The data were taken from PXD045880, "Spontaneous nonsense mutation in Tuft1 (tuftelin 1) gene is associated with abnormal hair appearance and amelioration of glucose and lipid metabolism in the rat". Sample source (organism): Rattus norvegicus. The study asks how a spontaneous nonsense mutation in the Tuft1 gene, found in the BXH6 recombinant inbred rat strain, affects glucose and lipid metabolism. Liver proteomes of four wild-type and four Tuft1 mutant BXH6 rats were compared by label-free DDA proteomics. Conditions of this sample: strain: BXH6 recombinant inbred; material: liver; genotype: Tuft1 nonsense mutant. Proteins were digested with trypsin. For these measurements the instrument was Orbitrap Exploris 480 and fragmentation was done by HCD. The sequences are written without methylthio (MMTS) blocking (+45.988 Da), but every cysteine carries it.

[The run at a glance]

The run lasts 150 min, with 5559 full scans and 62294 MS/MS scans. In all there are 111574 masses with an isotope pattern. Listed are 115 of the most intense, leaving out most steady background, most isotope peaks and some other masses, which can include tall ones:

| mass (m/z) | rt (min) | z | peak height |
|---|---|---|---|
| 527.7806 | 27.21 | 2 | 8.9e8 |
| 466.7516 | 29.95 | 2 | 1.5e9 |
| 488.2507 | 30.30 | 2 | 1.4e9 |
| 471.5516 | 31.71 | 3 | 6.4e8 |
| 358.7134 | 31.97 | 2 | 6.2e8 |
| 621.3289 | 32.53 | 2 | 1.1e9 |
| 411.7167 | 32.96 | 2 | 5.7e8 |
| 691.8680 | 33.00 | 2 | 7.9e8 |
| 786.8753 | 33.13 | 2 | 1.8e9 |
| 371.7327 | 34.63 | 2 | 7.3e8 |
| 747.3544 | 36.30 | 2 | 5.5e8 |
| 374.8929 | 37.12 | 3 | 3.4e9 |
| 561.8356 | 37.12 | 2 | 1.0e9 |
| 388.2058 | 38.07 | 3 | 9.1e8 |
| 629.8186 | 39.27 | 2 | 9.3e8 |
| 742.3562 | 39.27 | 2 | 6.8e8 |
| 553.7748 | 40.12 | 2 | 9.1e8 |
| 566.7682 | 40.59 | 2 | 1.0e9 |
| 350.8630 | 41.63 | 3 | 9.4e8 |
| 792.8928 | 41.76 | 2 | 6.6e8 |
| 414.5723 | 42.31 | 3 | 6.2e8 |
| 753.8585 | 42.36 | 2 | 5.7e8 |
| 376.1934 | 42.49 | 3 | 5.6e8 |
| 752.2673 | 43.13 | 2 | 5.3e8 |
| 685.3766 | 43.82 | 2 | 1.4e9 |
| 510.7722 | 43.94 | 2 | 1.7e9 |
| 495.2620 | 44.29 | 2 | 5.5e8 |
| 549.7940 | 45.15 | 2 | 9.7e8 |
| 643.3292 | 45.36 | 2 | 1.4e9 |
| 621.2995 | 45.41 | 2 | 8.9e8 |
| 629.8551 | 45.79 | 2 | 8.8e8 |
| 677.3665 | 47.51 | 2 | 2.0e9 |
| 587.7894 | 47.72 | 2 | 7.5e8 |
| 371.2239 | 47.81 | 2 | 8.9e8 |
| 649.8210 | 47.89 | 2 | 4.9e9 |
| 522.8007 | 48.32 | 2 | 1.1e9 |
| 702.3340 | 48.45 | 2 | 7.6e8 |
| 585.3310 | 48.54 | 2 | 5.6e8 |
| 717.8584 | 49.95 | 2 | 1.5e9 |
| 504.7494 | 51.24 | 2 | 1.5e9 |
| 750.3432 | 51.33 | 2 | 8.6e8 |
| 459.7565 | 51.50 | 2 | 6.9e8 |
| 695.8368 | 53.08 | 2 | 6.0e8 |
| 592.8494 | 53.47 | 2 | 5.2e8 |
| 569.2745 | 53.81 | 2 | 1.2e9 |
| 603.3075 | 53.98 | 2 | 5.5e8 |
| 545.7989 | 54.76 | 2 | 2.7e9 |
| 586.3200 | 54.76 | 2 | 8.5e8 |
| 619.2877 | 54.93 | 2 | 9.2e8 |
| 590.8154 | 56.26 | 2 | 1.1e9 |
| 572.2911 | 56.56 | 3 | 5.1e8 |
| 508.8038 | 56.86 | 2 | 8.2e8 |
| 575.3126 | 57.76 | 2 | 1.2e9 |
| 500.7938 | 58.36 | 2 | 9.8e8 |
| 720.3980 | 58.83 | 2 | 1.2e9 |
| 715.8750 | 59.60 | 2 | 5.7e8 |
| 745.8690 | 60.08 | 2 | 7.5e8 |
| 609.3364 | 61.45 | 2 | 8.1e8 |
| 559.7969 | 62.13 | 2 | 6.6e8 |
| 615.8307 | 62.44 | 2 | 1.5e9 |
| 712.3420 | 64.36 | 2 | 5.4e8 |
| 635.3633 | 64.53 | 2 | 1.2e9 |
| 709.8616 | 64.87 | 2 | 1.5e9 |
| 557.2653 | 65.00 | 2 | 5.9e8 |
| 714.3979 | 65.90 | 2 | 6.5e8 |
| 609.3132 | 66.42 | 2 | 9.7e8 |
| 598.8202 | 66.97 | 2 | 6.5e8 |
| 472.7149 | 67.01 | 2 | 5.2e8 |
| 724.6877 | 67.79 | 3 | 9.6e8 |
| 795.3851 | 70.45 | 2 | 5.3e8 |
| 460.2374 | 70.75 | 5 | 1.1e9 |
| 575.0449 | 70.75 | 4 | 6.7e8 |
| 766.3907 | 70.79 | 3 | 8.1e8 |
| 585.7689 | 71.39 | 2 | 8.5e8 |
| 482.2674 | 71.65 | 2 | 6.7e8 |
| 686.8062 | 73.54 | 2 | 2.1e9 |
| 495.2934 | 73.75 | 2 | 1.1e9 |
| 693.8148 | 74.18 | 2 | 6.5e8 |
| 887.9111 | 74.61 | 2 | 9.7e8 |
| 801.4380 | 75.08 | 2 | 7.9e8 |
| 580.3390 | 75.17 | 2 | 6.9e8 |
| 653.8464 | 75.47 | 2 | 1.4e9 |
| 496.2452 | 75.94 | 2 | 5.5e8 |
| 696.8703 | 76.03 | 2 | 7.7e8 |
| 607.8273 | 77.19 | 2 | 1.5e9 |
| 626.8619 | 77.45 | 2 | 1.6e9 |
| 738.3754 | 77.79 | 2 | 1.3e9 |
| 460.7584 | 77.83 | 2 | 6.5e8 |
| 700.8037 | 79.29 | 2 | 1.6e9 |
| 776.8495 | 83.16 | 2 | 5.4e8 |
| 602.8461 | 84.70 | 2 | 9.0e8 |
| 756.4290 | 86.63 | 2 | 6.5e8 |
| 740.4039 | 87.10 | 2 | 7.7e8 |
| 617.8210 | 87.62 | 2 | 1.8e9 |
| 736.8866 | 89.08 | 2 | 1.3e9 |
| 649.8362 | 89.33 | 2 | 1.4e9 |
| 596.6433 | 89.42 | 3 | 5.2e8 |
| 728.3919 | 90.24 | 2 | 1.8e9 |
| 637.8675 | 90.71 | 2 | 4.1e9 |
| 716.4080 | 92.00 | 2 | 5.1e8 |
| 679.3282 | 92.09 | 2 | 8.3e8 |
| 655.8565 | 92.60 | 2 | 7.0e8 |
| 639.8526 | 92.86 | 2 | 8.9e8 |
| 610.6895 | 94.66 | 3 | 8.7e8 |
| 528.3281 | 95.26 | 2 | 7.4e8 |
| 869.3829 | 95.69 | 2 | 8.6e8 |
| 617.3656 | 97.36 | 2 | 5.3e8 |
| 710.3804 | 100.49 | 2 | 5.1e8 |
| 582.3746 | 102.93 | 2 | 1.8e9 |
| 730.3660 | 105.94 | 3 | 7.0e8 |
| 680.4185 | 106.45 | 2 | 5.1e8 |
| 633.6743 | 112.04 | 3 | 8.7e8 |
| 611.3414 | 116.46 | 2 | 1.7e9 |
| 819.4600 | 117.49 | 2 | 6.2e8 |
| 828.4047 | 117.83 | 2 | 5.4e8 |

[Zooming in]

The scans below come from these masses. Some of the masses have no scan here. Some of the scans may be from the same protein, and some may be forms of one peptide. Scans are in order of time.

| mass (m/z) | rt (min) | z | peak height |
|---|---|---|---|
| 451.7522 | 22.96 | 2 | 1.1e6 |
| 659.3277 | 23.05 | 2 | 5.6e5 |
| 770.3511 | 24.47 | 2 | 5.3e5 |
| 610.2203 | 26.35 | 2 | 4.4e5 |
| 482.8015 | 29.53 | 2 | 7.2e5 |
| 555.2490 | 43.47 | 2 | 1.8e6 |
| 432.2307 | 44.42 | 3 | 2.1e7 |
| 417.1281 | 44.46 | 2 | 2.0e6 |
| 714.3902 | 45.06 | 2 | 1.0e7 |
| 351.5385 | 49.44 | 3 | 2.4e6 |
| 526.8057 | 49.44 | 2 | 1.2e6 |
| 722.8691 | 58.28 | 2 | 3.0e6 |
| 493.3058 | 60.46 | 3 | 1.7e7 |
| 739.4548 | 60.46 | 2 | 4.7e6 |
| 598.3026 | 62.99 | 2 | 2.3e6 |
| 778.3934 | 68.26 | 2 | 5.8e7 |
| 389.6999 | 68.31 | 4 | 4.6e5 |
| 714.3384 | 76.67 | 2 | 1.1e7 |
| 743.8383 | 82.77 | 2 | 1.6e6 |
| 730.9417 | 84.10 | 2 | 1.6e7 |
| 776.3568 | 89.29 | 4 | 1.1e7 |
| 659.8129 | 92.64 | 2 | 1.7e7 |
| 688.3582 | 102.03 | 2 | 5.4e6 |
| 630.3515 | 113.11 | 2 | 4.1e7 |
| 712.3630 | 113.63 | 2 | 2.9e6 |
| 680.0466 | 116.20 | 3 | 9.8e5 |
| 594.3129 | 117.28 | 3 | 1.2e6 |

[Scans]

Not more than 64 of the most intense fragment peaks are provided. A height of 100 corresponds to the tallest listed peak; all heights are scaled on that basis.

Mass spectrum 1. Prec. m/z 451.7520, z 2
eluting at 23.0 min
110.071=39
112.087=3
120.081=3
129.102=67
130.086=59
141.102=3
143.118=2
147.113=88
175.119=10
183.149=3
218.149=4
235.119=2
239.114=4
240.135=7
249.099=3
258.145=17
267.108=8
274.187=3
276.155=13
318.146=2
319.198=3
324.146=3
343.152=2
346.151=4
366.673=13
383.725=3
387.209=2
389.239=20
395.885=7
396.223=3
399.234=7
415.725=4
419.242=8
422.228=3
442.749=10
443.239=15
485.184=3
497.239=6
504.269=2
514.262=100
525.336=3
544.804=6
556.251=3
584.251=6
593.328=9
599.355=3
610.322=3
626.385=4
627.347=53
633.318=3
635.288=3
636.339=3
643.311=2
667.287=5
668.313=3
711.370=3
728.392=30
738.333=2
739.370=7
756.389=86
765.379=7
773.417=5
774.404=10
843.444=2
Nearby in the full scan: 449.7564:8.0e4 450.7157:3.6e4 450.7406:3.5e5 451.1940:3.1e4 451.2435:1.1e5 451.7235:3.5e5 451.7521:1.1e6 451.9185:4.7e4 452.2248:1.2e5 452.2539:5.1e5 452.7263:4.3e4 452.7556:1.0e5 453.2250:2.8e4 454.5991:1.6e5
Best hit: RIEDLEK, high
Source protein: PRKC apoptosis WT1 regulator protein (Pawr, Q62627)
Interpreted peaks: 147.113 y1 | 276.155 y2 | 389.239 y3 | 504.269 y4 | 399.234 b3 | 514.262 b4 | 627.347 b5 | 756.389 b6 | 129.102 y1-H2O | 130.086 y1-NH3 | 258.145 y2-H2O | 497.239 b4-NH3 | 610.322 b5-NH3 | 599.355 a5 | 728.392 a6 | 442.749 p-H2O²⁺ | 443.239 p-NH3²⁺ | 112.087 R-NH3 immonium

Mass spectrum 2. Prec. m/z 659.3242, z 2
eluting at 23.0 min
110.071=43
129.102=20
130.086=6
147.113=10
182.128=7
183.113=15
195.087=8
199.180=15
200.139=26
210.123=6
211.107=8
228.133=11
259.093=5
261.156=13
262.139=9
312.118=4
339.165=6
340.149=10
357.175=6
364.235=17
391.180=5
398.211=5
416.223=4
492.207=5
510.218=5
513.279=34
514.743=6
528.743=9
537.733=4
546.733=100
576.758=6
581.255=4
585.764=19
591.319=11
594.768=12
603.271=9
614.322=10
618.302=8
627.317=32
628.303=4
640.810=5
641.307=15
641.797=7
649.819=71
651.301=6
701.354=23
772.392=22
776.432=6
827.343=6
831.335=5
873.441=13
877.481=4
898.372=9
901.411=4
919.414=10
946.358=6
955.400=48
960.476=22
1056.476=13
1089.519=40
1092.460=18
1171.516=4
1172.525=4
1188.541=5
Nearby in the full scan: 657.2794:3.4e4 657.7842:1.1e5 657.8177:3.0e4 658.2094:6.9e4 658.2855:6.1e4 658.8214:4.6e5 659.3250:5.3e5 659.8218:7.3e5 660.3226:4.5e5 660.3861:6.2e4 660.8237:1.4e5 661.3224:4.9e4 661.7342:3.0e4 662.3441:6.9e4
Best hit: QVESTASTPGPSR as its M+1 isotope, fairly high
Source protein: Septin-9 (Septin9, Q9QZR6)
Interpreted peaks: 416.223 y4 | 513.279 y5 | 614.322 y6 | 701.354 y7 | 772.392 y8 | 873.441 y9 | 960.476 y10 | 1089.519 y11 | 228.133 b2 | 357.175 b3 | 398.211 y4-H2O | 210.123 b2-H2O | 211.107 b2-NH3 | 339.165 b3-H2O | 340.149 b3-NH3 | 200.139 a2 | 649.819 p-H2O²⁺

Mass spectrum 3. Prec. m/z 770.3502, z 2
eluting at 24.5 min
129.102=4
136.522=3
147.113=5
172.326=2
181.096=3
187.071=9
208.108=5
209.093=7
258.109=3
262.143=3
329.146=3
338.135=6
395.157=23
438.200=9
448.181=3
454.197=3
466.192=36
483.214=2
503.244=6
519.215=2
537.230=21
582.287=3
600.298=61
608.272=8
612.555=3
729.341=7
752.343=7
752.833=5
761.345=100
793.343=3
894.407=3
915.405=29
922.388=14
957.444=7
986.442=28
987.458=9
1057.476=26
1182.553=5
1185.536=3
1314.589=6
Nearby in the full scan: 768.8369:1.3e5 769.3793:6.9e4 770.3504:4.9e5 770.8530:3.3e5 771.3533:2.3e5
Best hit: QPEGAAAGEEPPSGDK, high
Source protein: Synapse-associated protein 1 (Syap1, A6K2N4)
Interpreted peaks: 147.113 y1 | 262.143 y2 | 503.244 y5 | 600.298 y6 | 729.341 y7 | 915.405 y9 | 986.442 y10 | 1057.476 y11 | 1185.536 y13 | 1314.589 y14 | 483.214 b5 | 129.102 y1-H2O | 582.287 y6-H2O | 208.108 b2-H2O | 209.093 b2-NH3 | 338.135 b3-NH3 | 395.157 b4-NH3 | 466.192 b5-NH3 | 537.230 b6-NH3 | 608.272 b7-NH3 | 793.343 b9-H2O | 922.388 b10-H2O | 761.345 p-H2O²⁺ | 187.071 internal-EG | 258.109 internal-EGA | 329.146 internal-EGAA

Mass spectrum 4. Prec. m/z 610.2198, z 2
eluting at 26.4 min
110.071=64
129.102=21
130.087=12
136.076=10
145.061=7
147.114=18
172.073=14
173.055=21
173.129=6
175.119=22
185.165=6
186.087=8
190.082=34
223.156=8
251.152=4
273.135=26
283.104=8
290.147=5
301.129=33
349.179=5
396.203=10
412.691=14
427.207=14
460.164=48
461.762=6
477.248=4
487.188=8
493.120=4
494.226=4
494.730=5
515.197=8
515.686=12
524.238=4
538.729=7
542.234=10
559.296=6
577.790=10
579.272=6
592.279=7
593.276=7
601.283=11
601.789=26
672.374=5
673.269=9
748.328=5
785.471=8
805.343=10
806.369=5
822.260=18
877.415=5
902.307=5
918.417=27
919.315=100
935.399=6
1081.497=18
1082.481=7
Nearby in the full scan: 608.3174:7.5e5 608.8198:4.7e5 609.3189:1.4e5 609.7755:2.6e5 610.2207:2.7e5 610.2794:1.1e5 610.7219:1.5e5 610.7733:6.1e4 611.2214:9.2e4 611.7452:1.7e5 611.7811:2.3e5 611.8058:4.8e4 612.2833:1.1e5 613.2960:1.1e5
Best hit: DGQPCMDHDR, high
Source protein: Leucine--tRNA ligase, cytoplasmic (Lars1, Q5PPJ6)
Interpreted peaks: 175.119 y1 | 290.147 y2 | 427.207 y3 | 542.234 y4 | 673.269 y5 | 822.260 y6 | 919.315 y7 | 460.164 y7²⁺ | 173.055 b2 | 902.307 y7-NH3 | 515.197 y8-H2O²⁺ | 515.686 y8-NH3²⁺ | 283.104 b3-H2O | 145.061 a2 | 186.087 internal-GQ | 493.120 internal-PCMD | 110.071 H immonium

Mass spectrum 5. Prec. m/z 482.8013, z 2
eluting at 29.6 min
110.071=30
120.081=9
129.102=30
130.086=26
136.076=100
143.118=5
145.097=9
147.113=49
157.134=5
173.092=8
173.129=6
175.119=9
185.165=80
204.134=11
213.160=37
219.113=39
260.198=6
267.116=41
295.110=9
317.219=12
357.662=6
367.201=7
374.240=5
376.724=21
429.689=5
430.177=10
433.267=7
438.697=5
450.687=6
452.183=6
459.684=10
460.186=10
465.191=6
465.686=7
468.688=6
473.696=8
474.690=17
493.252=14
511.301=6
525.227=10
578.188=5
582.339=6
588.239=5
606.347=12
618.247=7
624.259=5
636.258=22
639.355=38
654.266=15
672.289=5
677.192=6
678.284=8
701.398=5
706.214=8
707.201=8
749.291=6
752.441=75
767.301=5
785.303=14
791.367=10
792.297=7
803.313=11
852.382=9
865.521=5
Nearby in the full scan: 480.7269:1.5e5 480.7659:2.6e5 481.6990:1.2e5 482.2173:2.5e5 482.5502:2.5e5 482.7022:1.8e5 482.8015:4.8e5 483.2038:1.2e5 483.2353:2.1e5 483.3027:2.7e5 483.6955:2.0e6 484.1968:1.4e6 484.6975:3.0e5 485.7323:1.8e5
Best hit: VILGAHNIK, high
Source protein: Granzyme-like protein 2 (Mcpt10, Q06606)
Interpreted peaks: 147.113 y1 | 260.198 y2 | 374.240 y3 | 511.301 y4 | 582.339 y5 | 639.355 y6 | 752.441 y7 | 376.724 y7²⁺ | 865.521 y8 | 433.267 y8²⁺ | 213.160 b2 | 129.102 y1-H2O | 130.086 y1-NH3 | 185.165 a2 | 110.071 H immonium

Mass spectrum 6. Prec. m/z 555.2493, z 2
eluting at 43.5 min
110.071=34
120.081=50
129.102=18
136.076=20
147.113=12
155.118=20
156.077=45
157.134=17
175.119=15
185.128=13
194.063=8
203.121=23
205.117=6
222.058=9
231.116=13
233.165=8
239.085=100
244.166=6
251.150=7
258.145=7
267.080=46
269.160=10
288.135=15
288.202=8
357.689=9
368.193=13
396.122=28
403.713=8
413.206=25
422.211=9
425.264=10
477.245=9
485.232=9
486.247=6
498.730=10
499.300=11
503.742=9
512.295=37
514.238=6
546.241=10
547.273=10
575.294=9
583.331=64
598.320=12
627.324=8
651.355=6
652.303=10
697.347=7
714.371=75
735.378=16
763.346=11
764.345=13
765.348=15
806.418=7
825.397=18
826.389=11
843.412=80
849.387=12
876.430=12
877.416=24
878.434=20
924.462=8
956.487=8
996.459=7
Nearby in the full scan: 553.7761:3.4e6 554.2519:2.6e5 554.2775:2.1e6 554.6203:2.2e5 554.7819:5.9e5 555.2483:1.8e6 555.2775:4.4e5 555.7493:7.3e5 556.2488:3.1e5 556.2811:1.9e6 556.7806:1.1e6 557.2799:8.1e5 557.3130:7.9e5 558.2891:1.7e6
Best hit: no confident match

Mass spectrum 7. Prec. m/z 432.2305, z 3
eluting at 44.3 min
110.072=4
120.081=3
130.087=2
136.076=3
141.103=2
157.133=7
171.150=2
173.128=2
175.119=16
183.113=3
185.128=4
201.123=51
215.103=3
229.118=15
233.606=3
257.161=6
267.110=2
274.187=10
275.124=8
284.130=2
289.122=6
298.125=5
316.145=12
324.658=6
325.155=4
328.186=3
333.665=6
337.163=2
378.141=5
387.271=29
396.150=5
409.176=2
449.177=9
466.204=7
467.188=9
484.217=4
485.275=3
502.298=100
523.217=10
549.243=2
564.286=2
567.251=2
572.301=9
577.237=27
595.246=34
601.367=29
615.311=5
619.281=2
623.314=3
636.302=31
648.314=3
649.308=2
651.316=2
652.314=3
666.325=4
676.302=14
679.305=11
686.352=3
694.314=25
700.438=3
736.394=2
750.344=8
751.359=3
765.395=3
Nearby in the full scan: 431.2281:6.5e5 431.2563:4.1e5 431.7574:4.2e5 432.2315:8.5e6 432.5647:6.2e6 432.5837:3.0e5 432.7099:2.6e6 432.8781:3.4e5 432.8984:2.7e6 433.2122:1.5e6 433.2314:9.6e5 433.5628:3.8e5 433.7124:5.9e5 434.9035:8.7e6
Best hit: EEHAQVVDLVR, high
Source protein: Na(+)/H(+) exchange regulatory cofactor NHE-RF3 (Pdzk1, Q9JJ40)
Interpreted peaks: 175.119 y1 | 274.187 y2 | 387.271 y3 | 502.298 y4 | 601.367 y5 | 700.438 y6 | 396.150 b3 | 467.188 b4 | 595.246 b5 | 298.125 b5²⁺ | 694.314 b6 | 257.161 y2-NH3 | 485.275 y4-NH3 | 378.141 b3-H2O | 449.177 b4-H2O | 577.237 b5-H2O | 289.122 b5-H2O²⁺ | 676.302 b6-H2O | 567.251 a5 | 201.123 internal-DL-CO | 215.103 internal-VD | 229.118 internal-DL | 267.110 internal-EH | 328.186 internal-VDL | 337.163 internal-HAQ | 466.204 internal-EHAQ | 110.072 H immonium

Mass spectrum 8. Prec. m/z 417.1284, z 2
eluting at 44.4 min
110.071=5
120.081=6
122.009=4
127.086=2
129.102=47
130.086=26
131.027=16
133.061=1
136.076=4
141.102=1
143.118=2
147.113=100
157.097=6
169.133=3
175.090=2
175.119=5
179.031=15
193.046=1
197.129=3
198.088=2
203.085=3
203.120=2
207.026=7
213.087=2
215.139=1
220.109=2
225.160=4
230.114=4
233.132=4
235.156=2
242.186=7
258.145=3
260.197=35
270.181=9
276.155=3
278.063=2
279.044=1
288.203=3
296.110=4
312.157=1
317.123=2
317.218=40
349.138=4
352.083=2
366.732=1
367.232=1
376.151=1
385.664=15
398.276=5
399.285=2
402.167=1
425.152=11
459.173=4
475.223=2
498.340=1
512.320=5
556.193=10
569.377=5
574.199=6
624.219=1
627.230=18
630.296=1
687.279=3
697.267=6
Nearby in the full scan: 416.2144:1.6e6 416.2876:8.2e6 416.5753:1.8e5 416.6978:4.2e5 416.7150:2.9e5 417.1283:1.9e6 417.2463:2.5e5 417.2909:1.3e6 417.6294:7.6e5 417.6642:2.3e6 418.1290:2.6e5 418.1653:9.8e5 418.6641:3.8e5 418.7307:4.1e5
Best hit: GCAMCEK, high
Source protein: N(4)-(Beta-N-acetylglucosaminyl)-L-asparaginase (Aga, P30919)
Interpreted peaks: 147.113 y1 | 276.155 y2 | 425.152 y3 | 556.193 y4 | 627.230 y5 | 207.026 b2 | 278.063 b3 | 129.102 y1-H2O | 130.086 y1-NH3 | 258.145 y2-H2O | 179.031 a2 | 352.083 internal-CAM

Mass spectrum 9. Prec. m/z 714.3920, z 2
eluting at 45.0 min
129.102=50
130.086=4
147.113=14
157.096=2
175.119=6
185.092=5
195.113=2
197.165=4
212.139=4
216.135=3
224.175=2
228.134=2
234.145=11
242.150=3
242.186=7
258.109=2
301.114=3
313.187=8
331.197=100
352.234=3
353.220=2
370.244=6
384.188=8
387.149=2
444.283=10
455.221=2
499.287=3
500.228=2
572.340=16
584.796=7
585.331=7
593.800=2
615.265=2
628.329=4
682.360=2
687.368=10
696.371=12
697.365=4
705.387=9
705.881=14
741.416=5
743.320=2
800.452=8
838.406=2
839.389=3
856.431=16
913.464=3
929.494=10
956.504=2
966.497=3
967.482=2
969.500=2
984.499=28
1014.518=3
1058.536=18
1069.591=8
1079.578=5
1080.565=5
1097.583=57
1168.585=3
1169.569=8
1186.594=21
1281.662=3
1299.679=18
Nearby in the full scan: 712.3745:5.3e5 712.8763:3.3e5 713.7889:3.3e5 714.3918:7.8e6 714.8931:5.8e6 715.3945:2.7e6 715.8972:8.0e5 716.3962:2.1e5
Best hit: KLQEEIDGALPSK, high
Source protein: Cytochrome P450 3A2 (Cyp3a2, P05183)
Interpreted peaks: 147.113 y1 | 234.145 y2 | 331.197 y3 | 444.283 y4 | 572.340 y6 | 687.368 y7 | 800.452 y8 | 929.494 y9 | 1058.536 y10 | 1186.594 y11 | 593.800 y11²⁺ | 1299.679 y12 | 242.186 b2 | 370.244 b3 | 499.287 b4 | 628.329 b5 | 741.416 b6 | 913.464 b8 | 984.499 b9 | 1097.583 b10 | 1281.662 b12 | 129.102 y1-H2O | 130.086 y1-NH3 | 216.135 y2-H2O | 313.187 y3-H2O | 1168.585 y11-H2O | 1169.569 y11-NH3 | 584.796 y11-H2O²⁺ | 224.175 b2-H2O | 352.234 b3-H2O | 353.220 b3-NH3 | 966.497 b9-H2O | 1079.578 b10-H2O | 1080.565 b10-NH3 | 956.504 a9 | 1069.591 a10 | 705.387 p-H2O²⁺ | 705.881 p-NH3²⁺ | 157.096 internal-PS-CO | 185.092 internal-PS | 242.150 internal-LQ | 258.109 internal-QE | 387.149 internal-QEE

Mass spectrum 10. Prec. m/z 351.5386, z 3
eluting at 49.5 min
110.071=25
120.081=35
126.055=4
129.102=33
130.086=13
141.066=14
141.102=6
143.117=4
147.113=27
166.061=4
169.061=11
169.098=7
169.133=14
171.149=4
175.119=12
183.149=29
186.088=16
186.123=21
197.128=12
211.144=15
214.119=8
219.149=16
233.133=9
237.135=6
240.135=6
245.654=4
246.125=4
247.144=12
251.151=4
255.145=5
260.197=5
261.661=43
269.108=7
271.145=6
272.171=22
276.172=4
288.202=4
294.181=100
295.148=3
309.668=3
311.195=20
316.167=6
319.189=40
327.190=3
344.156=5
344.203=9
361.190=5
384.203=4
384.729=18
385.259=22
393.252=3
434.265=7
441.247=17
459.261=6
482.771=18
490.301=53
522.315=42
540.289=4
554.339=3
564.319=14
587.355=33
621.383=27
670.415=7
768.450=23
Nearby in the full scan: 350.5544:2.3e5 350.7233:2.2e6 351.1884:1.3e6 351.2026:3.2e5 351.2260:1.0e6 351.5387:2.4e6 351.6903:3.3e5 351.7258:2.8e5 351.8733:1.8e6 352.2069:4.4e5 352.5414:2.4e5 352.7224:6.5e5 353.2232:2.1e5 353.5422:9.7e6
Best hit: ANVFVHLPR, high
Source protein: Insulin-like growth factor-binding protein complex acid labile subunit (Igfals, P35859)
Interpreted peaks: 175.119 y1 | 272.171 y2 | 385.259 y3 | 522.315 y4 | 261.661 y4²⁺ | 621.383 y5 | 311.195 y5²⁺ | 768.450 y6 | 384.729 y6²⁺ | 434.265 y7²⁺ | 186.088 b2 | 255.145 y2-NH3 | 482.771 y8-NH3²⁺ | 169.061 b2-NH3 | 361.190 internal-NVF | 384.203 internal-FVH | 110.071 H immonium | 120.081 F immonium

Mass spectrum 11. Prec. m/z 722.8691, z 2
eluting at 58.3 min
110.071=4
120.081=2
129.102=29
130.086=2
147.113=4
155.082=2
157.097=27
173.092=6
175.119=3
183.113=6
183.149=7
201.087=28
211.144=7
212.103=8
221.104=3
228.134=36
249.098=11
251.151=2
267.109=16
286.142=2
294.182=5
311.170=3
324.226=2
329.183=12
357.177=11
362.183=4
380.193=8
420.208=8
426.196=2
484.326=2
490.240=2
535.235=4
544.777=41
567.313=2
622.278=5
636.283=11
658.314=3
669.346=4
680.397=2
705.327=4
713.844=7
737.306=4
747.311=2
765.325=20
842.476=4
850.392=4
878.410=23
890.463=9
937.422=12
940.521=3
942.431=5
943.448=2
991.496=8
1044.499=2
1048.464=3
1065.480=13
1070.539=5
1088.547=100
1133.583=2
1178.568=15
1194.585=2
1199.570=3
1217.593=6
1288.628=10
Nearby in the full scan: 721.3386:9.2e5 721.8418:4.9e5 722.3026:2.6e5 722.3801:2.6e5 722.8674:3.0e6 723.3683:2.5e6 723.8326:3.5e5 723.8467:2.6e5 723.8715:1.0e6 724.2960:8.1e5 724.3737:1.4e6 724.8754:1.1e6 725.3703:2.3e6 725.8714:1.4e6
Best hit: GVAEPLLETDTGDK, fairly high
Source protein: Alpha-mannosidase (Man2b1, F7FG85)
Interpreted peaks: 147.113 y1 | 420.208 y4 | 535.235 y5 | 636.283 y6 | 765.325 y7 | 878.410 y8 | 991.496 y9 | 1088.547 y10 | 544.777 y10²⁺ | 1217.593 y11 | 1288.628 y12 | 157.097 b2 | 228.134 b3 | 357.177 b4 | 567.313 b6 | 680.397 b7 | 130.086 y1-NH3 | 747.311 y7-H2O | 1070.539 y10-H2O | 1199.570 y11-H2O | 129.102 a2 | 329.183 a4 | 173.092 internal-AE-CO | 183.149 internal-PL-CO | 201.087 internal-AE | 211.144 internal-PL | 324.226 internal-PLL | 669.346 internal-PLLETD
Likely also present: EHLQSLDINCAR (2+), giving 175.119 y1 | 267.109 b2 | 380.193 b3 | 622.278 y5 | 737.306 y6 | 850.392 y7 | 937.422 y8 | 1065.480 y9 | 1178.568 y10

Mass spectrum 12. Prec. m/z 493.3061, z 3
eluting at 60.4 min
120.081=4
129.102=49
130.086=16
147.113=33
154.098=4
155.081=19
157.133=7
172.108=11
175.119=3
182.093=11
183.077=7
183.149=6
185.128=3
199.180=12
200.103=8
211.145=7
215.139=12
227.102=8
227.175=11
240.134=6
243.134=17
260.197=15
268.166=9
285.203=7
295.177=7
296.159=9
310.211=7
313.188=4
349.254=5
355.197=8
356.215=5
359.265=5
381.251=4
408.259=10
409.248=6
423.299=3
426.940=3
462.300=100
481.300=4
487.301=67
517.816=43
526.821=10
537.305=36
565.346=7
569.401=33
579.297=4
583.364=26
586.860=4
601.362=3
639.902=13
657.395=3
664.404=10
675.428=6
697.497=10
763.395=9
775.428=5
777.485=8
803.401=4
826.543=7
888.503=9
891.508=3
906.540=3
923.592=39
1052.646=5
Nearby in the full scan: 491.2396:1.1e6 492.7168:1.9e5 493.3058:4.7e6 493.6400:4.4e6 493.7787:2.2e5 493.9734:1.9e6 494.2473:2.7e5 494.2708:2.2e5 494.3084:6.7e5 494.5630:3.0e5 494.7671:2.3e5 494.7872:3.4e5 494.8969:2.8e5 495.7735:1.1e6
Best hit: QAILEPEKPIVLK, high
Source protein: Cytochrome P450 3A2 (Cyp3a2, P05183)
Interpreted peaks: 147.113 y1 | 260.197 y2 | 359.265 y3 | 569.401 y5 | 285.203 y5²⁺ | 697.497 y6 | 349.254 y6²⁺ | 826.543 y7 | 923.592 y8 | 462.300 y8²⁺ | 526.821 y9²⁺ | 583.364 y10²⁺ | 639.902 y11²⁺ | 426.940 y11³⁺ | 675.428 y12²⁺ | 200.103 b2 | 313.188 b3 | 129.102 y1-H2O | 130.086 y1-NH3 | 517.816 y9-H2O²⁺ | 182.093 b2-H2O | 183.077 b2-NH3 | 295.177 b3-H2O | 296.159 b3-NH3 | 408.259 b4-H2O | 409.248 b4-NH3 | 537.305 b5-H2O | 763.395 b7-H2O | 657.395 b12-H2O²⁺ | 172.108 a2 | 487.301 p-H2O³⁺ | 157.133 internal-AI-CO | 183.149 internal-PI-CO | 185.128 internal-AI | 199.180 internal-IL-CO | 211.145 internal-PI | 215.139 internal-LE-CO | 227.102 internal-EP | 227.175 internal-IL | 243.134 internal-LE | 310.211 internal-PIV | 355.197 internal-PEK | 356.215 internal-ILE | 423.299 internal-PIVL | 664.404 internal-PEKPIV

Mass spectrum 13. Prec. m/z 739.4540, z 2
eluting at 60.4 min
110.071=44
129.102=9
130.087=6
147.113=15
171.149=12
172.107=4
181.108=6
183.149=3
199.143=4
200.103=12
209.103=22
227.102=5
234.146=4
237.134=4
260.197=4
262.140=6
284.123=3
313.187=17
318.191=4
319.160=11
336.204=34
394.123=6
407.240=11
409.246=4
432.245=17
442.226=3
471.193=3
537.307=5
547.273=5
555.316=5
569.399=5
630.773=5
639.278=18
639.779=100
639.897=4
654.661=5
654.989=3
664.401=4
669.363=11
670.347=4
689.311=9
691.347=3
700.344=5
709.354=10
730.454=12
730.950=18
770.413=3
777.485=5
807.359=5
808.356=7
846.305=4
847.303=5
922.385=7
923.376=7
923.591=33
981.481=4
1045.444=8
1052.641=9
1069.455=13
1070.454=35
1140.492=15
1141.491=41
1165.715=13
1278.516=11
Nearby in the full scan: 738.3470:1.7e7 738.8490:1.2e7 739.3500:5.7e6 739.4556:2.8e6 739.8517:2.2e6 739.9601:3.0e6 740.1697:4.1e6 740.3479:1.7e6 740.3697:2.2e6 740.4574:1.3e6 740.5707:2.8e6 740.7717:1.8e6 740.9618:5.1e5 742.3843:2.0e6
The same neutral mass as scan 12, at another charge and at about the same time. The peaks in common include that scan's b2, b3, y1, y2, y5, y8 and y11²⁺.
Best hit: QAILEPEKPIVLK, high
Source protein: Cytochrome P450 3A2 (Cyp3a2, P05183)
Interpreted peaks: 147.113 y1 | 260.197 y2 | 569.399 y5 | 923.591 y8 | 1052.641 y9 | 1165.715 y10 | 639.897 y11²⁺ | 200.103 b2 | 313.187 b3 | 555.316 b5 | 129.102 y1-H2O | 130.087 y1-NH3 | 409.246 b4-NH3 | 537.307 b5-H2O | 172.107 a2 | 730.454 p-H2O²⁺ | 730.950 p-NH3²⁺ | 664.401 internal-PEKPIV

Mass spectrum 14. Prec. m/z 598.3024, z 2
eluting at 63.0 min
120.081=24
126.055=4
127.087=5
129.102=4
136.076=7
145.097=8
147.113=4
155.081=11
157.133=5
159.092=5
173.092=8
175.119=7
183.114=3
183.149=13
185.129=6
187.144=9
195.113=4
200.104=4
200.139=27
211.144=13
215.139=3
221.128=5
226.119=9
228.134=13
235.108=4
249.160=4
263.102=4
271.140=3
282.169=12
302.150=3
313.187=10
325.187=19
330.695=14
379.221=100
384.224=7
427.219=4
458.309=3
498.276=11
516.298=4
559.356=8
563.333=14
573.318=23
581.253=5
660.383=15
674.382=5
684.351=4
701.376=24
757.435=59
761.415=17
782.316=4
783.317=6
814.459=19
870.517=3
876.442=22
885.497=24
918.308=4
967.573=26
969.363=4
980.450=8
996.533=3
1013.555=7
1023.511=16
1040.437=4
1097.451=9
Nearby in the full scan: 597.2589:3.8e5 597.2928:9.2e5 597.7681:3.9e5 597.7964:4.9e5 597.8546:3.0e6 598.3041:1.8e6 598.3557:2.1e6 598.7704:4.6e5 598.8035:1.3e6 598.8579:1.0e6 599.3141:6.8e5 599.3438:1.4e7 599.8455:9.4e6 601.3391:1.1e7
Best hit: ATFDSDTGLLR, high
Source protein: Alpha-mannosidase (Man2b1, F7FG85)
Interpreted peaks: 175.119 y1 | 458.309 y4 | 559.356 y5 | 674.382 y6 | 761.415 y7 | 876.442 y8 | 1023.511 y9 | 173.092 b2 | 155.081 b2-H2O | 302.150 b3-H2O | 145.097 a2 | 120.081 F immonium

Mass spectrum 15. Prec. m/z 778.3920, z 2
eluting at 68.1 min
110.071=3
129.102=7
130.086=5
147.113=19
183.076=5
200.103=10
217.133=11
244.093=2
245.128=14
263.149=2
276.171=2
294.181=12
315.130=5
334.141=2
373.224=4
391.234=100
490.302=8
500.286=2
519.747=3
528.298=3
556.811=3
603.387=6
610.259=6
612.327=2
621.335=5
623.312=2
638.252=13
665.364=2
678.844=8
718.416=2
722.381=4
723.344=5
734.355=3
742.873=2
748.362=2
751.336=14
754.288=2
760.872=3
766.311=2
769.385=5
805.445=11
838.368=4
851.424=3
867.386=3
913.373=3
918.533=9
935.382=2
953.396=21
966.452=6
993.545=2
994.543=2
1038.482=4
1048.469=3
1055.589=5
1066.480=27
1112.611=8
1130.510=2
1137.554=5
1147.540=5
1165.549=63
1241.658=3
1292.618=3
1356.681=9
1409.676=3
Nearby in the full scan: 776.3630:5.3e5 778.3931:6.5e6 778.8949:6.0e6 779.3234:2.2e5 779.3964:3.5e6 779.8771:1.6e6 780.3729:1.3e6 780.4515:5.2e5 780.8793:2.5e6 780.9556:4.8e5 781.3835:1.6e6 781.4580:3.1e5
Best hit: AQDEGHLSDIVPFK, high
Source protein: Trifunctional enzyme subunit beta, mitochondrial (Hadhb, Q60587)
Interpreted peaks: 147.113 y1 | 294.181 y2 | 391.234 y3 | 490.302 y4 | 603.387 y5 | 718.416 y6 | 805.445 y7 | 918.533 y8 | 1055.589 y9 | 528.298 y9²⁺ | 1112.611 y10 | 556.811 y10²⁺ | 1241.658 y11 | 621.335 y11²⁺ | 1356.681 y12 | 678.844 y12²⁺ | 742.873 y13²⁺ | 200.103 b2 | 315.130 b3 | 638.252 b6 | 751.336 b7 | 838.368 b8 | 953.396 b9 | 1066.480 b10 | 1165.549 b11 | 1409.676 b13 | 129.102 y1-H2O | 130.086 y1-NH3 | 276.171 y2-H2O | 373.224 y3-H2O | 612.327 y11-H2O²⁺ | 734.355 y13-NH3²⁺ | 183.076 b2-NH3 | 935.382 b9-H2O | 1048.469 b10-H2O | 1147.540 b11-H2O | 610.259 a6 | 723.344 a7 | 1038.482 a10 | 1137.554 a11 | 769.385 p-H2O²⁺ | 217.133 internal-PF-CO | 244.093 internal-QD | 245.128 internal-PF | 110.071 H immonium

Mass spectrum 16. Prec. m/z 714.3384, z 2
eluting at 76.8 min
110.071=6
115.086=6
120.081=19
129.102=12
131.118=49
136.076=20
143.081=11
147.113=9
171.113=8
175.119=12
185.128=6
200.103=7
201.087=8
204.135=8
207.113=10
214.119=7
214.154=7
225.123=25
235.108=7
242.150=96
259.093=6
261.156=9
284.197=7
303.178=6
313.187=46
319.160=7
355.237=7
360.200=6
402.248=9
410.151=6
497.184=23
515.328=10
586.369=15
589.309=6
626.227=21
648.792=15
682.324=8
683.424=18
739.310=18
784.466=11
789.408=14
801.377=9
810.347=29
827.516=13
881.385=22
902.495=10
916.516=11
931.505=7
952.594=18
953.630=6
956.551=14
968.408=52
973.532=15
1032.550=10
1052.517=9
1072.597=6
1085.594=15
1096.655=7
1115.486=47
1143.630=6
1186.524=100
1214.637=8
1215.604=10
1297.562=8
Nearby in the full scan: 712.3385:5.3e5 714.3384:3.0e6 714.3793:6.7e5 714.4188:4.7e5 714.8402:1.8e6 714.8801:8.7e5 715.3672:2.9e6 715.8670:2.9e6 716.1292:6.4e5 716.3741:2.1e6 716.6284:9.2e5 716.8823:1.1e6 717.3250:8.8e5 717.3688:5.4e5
Best hit: LQAFSAAIESCNK, high
Source protein: Peptidyl-prolyl cis-trans isomerase FKBP4 (Fkbp4, Q9QVC8)
Interpreted peaks: 147.113 y1 | 261.156 y2 | 410.151 y3 | 497.184 y4 | 626.227 y5 | 739.310 y6 | 810.347 y7 | 881.385 y8 | 1115.486 y10 | 1186.524 y11 | 242.150 b2 | 313.187 b3 | 129.102 y1-H2O | 1297.562 y12-NH3 | 648.792 y12-H2O²⁺ | 225.123 b2-NH3 | 214.154 a2 | 185.128 internal-AI | 200.103 internal-QA | 207.113 internal-FS-CO | 235.108 internal-FS | 120.081 F immonium
Likely also present: AAAEEELQALVQR (2+), giving 143.081 b2 | 175.119 y1 | 214.119 b3 | 303.178 y2 | 402.248 y3 | 515.328 y4 | 586.369 y5 | 956.551 y8 | 1085.594 y9 | 1214.637 y10

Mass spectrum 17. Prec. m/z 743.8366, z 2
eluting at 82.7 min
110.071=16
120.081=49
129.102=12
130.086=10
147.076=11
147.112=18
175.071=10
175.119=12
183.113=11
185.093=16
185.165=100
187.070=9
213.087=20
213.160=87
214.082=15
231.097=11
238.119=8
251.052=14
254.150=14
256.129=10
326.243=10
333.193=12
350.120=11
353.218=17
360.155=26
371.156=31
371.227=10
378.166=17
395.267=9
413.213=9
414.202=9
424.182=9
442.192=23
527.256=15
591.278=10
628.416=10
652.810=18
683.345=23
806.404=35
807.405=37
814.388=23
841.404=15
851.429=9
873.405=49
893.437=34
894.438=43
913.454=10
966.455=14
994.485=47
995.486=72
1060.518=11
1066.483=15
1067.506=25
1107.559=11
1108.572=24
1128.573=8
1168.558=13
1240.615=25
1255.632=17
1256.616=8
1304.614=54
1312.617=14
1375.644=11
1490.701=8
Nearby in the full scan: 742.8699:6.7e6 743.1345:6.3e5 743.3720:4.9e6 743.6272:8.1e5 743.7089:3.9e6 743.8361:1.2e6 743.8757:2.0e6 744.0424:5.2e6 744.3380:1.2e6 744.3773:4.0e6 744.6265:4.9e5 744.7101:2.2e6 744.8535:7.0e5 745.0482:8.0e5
Best hit: SSGSTTDFLEEWK, high
Source protein: PRKC apoptosis WT1 regulator protein (Pawr, Q62627)
Interpreted peaks: 147.112 y1 | 333.193 y2 | 591.278 y4 | 851.429 y6 | 966.455 y7 | 1067.506 y8 | 1168.558 y9 | 1312.617 y11 | 175.071 b2 | 129.102 y1-H2O | 130.086 y1-NH3 | 214.082 b3-H2O | 147.076 a2 | 120.081 F immonium
Likely also present: ETFLTSPEELYR (2+), giving 175.119 y1 | 231.097 b2 | 378.166 b3 | 806.404 y6 | 893.437 y7 | 994.485 y8

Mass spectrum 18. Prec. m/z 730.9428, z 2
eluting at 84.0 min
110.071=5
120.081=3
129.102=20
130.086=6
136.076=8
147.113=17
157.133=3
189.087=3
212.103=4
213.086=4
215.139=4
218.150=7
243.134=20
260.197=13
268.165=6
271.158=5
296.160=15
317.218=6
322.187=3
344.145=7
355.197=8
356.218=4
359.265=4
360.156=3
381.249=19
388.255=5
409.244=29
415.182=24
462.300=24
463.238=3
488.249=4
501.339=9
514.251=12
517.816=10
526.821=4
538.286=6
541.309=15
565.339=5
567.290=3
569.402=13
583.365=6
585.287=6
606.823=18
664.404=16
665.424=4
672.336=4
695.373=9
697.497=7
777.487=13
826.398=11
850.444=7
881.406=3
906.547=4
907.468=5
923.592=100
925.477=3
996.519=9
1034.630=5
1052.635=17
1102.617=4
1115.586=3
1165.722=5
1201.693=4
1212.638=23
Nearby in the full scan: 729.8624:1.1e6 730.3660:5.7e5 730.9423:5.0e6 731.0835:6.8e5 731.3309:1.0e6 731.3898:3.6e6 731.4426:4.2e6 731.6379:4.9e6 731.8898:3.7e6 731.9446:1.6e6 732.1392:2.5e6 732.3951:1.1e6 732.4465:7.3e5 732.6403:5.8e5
Against scan 13, the neutral mass is about 17.02 Da lighter. The peaks in common include scan 13's y1, y2, y5, y8, y9 and y10. Shifted by that mass: scan 13's b3 to 296.160, b5 to 538.286.
Best hit: [Gln->pyro-Glu]-QAILEPEKPIVLK, high
Source protein: Cytochrome P450 3A2 (Cyp3a2, P05183)
Interpreted peaks: 147.113 y1 | 260.197 y2 | 359.265 y3 | 569.402 y5 | 697.497 y6 | 923.592 y8 | 462.300 y8²⁺ | 1052.635 y9 | 526.821 y9²⁺ | 1165.722 y10 | 583.365 y10²⁺ | 296.160 b3 | 409.244 b4 | 538.286 b5 | 1102.617 b10 | 1201.693 b11 | 129.102 y1-H2O | 130.086 y1-NH3 | 1034.630 y9-H2O | 517.816 y9-H2O²⁺ | 268.165 a3 | 381.249 a4 | 215.139 internal-LE-CO | 243.134 internal-LE | 355.197 internal-PEK | 356.218 internal-ILE | 565.339 internal-PEKPI | 664.404 internal-PEKPIV

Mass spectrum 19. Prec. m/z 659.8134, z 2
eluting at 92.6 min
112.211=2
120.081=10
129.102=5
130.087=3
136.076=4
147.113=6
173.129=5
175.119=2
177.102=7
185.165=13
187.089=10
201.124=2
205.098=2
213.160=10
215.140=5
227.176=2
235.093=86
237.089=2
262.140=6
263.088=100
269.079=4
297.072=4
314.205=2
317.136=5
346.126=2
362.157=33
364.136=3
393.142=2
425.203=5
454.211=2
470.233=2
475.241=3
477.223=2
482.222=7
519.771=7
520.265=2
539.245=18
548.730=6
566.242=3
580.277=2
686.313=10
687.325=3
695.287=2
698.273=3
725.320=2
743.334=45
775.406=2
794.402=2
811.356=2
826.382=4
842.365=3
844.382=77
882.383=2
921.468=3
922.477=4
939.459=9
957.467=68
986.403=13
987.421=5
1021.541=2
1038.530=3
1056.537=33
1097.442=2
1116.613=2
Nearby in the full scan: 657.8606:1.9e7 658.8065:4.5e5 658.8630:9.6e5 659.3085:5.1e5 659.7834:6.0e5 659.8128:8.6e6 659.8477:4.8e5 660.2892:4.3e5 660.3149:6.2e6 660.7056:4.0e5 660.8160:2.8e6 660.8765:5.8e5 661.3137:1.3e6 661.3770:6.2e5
Best hit: CLVLTGFGGYDK, high
Source protein: Synaptic vesicle membrane protein VAT-1 homolog (Vat1, Q3MIE4)
Interpreted peaks: 147.113 y1 | 262.140 y2 | 425.203 y3 | 482.222 y4 | 539.245 y5 | 686.313 y6 | 743.334 y7 | 844.382 y8 | 957.467 y9 | 1056.537 y10 | 263.088 b2 | 362.157 b3 | 475.241 b4 | 129.102 y1-H2O | 130.087 y1-NH3 | 725.320 y7-H2O | 939.459 y9-H2O | 470.233 y9-H2O²⁺ | 1038.530 y10-H2O | 519.771 y10-H2O²⁺ | 235.093 a2 | 177.102 internal-GF-CO | 185.165 internal-LV-CO | 205.098 internal-GF | 213.160 internal-LV | 215.140 internal-LT | 314.205 internal-VLT | 393.142 internal-GGYD | 120.081 F immonium | 136.076 Y immonium

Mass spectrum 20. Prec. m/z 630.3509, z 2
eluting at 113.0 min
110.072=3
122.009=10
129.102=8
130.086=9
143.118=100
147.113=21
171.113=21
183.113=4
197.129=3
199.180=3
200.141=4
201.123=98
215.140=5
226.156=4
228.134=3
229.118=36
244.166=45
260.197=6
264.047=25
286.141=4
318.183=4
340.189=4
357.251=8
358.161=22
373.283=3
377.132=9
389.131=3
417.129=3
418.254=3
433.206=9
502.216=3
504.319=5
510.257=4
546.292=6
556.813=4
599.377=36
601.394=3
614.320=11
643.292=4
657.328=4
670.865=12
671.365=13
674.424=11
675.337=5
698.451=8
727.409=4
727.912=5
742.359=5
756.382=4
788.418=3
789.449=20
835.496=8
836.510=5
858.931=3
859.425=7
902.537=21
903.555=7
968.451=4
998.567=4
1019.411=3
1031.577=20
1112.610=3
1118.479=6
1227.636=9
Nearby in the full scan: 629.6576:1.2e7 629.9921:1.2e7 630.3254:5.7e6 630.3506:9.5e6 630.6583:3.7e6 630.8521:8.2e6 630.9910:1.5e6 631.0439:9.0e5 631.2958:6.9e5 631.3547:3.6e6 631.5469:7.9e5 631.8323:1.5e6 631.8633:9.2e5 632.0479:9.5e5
Best hit: DIELDGLFIPK, high
Source protein: Cytochrome P450 3A2 (Cyp3a2, P05183)
Interpreted peaks: 147.113 y1 | 244.166 y2 | 357.251 y3 | 504.319 y4 | 674.424 y6 | 789.449 y7 | 902.537 y8 | 1031.577 y9 | 229.118 b2 | 358.161 b3 | 643.292 b6 | 756.382 b7 | 129.102 y1-H2O | 130.086 y1-NH3 | 226.156 y2-H2O | 201.123 a2 | 286.141 internal-LDG | 318.183 internal-GLF | 433.206 internal-DGLF
Likely also present: GICNLLDNYHVPELIK (3+), giving 171.113 b2 | 260.197 y2 | 373.283 y3 | 599.377 y5 | 998.567 y8 | 1112.610 y9 | 1227.636 y10

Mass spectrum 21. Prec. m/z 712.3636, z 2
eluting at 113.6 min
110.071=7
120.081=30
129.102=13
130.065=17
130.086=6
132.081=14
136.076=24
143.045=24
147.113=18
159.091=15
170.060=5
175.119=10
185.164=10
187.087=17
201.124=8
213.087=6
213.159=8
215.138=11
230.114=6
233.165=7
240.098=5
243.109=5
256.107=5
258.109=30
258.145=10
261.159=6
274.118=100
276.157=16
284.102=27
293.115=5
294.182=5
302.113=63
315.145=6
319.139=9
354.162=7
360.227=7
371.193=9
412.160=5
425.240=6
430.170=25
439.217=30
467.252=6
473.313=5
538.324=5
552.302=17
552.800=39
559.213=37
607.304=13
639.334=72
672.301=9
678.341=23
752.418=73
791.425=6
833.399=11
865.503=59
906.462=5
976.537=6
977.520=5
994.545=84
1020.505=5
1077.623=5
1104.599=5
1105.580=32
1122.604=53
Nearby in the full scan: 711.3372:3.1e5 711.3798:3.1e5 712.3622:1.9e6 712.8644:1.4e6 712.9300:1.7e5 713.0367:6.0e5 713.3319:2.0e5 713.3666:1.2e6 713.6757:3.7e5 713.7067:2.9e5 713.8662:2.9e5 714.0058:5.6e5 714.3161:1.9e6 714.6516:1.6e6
Best hit: DWQEIISLYEK, high
Source protein: CDK5 regulatory subunit-associated protein 3 (Cdk5rap3, Q9JLH7)
Interpreted peaks: 147.113 y1 | 276.157 y2 | 439.217 y3 | 552.302 y4 | 639.334 y5 | 752.418 y6 | 865.503 y7 | 994.545 y8 | 1122.604 y9 | 302.113 b2 | 430.170 b3 | 559.213 b4 | 672.301 b5 | 129.102 y1-H2O | 130.086 y1-NH3 | 258.145 y2-H2O | 976.537 y8-H2O | 977.520 y8-NH3 | 1104.599 y9-H2O | 1105.580 y9-NH3 | 552.800 y9-H2O²⁺ | 284.102 b2-H2O | 412.160 b3-H2O | 274.118 a2 | 201.124 internal-IS | 230.114 internal-QE-CO | 240.098 internal-QE-H2O | 258.109 internal-QE | 293.115 internal-YE | 315.145 internal-WQ | 371.193 internal-QEI | 136.076 Y immonium | 159.091 W immonium

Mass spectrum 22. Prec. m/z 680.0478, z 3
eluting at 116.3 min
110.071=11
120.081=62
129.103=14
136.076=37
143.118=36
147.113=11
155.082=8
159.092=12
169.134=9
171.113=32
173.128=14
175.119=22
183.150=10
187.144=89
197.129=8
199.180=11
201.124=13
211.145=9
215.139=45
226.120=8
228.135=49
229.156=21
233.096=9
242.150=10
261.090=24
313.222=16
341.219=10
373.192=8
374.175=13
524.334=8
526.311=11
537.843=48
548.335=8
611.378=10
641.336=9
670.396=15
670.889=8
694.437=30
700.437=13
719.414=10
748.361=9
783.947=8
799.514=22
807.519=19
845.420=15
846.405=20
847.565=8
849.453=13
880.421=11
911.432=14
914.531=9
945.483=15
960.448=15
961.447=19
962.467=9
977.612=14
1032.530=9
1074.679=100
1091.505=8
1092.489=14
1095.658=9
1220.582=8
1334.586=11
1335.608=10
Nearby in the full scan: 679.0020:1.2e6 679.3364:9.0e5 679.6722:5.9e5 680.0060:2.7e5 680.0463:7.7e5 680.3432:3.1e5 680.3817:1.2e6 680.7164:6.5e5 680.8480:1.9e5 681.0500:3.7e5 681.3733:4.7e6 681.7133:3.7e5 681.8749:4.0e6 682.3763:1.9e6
Best hit: VAGLMEDTFPGLLGLHVLR, high
Source protein: Insulin-like growth factor-binding protein complex acid labile subunit (Igfals, P35859)
Interpreted peaks: 175.119 y1 | 524.334 y4 | 694.437 y6 | 807.519 y7 | 1074.679 y10 | 537.843 y10²⁺ | 611.378 y11²⁺ | 719.414 y13²⁺ | 849.453 y15²⁺ | 171.113 b2 | 228.135 b3 | 341.219 b4 | 143.118 a2 | 313.222 a4 | 155.082 internal-PG | 233.096 internal-ME-CO | 242.150 internal-AGL | 261.090 internal-ME | 373.192 internal-AGLM | 374.175 internal-LME | 110.071 H immonium | 120.081 F immonium

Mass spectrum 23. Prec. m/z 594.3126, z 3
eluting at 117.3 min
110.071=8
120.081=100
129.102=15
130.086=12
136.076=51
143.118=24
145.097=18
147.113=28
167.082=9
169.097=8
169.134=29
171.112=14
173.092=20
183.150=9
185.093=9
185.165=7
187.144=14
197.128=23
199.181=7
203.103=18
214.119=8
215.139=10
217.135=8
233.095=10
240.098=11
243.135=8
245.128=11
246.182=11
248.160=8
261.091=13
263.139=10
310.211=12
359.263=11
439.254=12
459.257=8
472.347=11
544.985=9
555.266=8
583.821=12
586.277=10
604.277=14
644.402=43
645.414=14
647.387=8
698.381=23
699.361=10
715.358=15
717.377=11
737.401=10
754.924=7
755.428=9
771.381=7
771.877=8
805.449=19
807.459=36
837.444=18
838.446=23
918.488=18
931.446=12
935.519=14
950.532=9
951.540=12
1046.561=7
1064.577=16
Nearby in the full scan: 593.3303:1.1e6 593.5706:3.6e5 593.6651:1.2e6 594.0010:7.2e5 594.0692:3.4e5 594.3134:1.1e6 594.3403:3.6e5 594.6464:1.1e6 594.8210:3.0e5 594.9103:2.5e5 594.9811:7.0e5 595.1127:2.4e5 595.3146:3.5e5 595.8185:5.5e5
Best hit: EMFPVIEQYGDILVK, high
Source protein: a variant or close relative of Cytochrome P450 3A2 (Cyp3a2, P05183)
Interpreted peaks: 147.113 y1 | 246.182 y2 | 359.263 y3 | 472.347 y4 | 644.402 y6 | 807.459 y7 | 935.519 y8 | 1064.577 y9 | 261.091 b2 | 604.277 b5 | 717.377 b6 | 129.102 y1-H2O | 130.086 y1-NH3 | 918.488 y8-NH3 | 459.257 y8-H2O²⁺ | 1046.561 y9-H2O | 586.277 b5-H2O | 699.361 b6-H2O | 233.095 a2 | 169.134 internal-PV-CO | 197.128 internal-PV | 215.139 internal-IE-CO | 217.135 internal-FP-CO | 243.135 internal-IE | 245.128 internal-FP | 310.211 internal-PVI | 439.254 internal-PVIE | 120.081 F immonium | 136.076 Y immonium

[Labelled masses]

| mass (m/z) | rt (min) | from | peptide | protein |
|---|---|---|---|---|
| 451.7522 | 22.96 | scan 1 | RIEDLEK | Pawr |
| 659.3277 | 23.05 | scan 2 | QVESTASTPGPSR as its M+1 isotope | Septin9 |
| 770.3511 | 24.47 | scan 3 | QPEGAAAGEEPPSGDK | Syap1 |
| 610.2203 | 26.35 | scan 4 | DGQPCMDHDR | Lars1 |
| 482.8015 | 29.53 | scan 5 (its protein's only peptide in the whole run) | VILGAHNIK | Mcpt10 (rests on one peptide) |
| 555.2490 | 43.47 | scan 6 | not assigned | - |
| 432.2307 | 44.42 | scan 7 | EEHAQVVDLVR | Pdzk1 |
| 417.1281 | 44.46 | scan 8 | GCAMCEK | Aga |
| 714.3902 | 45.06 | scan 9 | KLQEEIDGALPSK | Cyp3a2 |
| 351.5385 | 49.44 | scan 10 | ANVFVHLPR | Igfals |
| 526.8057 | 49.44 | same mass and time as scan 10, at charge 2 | ANVFVHLPR | Igfals |
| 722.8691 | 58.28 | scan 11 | GVAEPLLETDTGDK | Man2b1 |
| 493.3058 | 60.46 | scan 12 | QAILEPEKPIVLK | Cyp3a2 |
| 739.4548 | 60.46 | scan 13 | QAILEPEKPIVLK | Cyp3a2 |
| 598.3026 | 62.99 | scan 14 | ATFDSDTGLLR | Man2b1 |
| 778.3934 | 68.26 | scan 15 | AQDEGHLSDIVPFK | Hadhb |
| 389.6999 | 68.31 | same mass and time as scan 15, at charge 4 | AQDEGHLSDIVPFK | Hadhb |
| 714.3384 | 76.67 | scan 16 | LQAFSAAIESCNK | Fkbp4 |
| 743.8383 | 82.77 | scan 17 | SSGSTTDFLEEWK | Pawr |
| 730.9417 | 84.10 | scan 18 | [Gln->pyro-Glu]-QAILEPEKPIVLK | Cyp3a2 |
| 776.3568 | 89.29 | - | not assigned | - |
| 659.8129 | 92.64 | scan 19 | CLVLTGFGGYDK | Vat1 |
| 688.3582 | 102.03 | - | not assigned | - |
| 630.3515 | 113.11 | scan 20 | DIELDGLFIPK | Cyp3a2 |
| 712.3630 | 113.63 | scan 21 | DWQEIISLYEK | Cdk5rap3 |
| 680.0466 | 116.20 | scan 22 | VAGLMEDTFPGLLGLHVLR | Igfals |
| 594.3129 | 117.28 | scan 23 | EMFPVIEQYGDILVK | a variant or close relative of Cyp3a2 |

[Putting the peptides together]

- Scans 1 and 17: 2 peptides of PRKC apoptosis WT1 regulator protein (Pawr, Q62627). These scans cover residues 8-20 and 263-269 of its 332 residues.
- Scans 9, 12, 13, 18, 20 and 23: 4 peptides of Cytochrome P450 3A2 (Cyp3a2, P05183) or of its close relatives.
- Scans 10 and 22: 2 peptides of Insulin-like growth factor-binding protein complex acid labile subunit (Igfals, P35859). These scans cover residues 235-243 and 278-296 of its 603 residues.
- Scans 11 and 14: 2 peptides of Alpha-mannosidase (Man2b1, F7FG85). These scans cover residues 625-635 and 835-848 of its 1020 residues.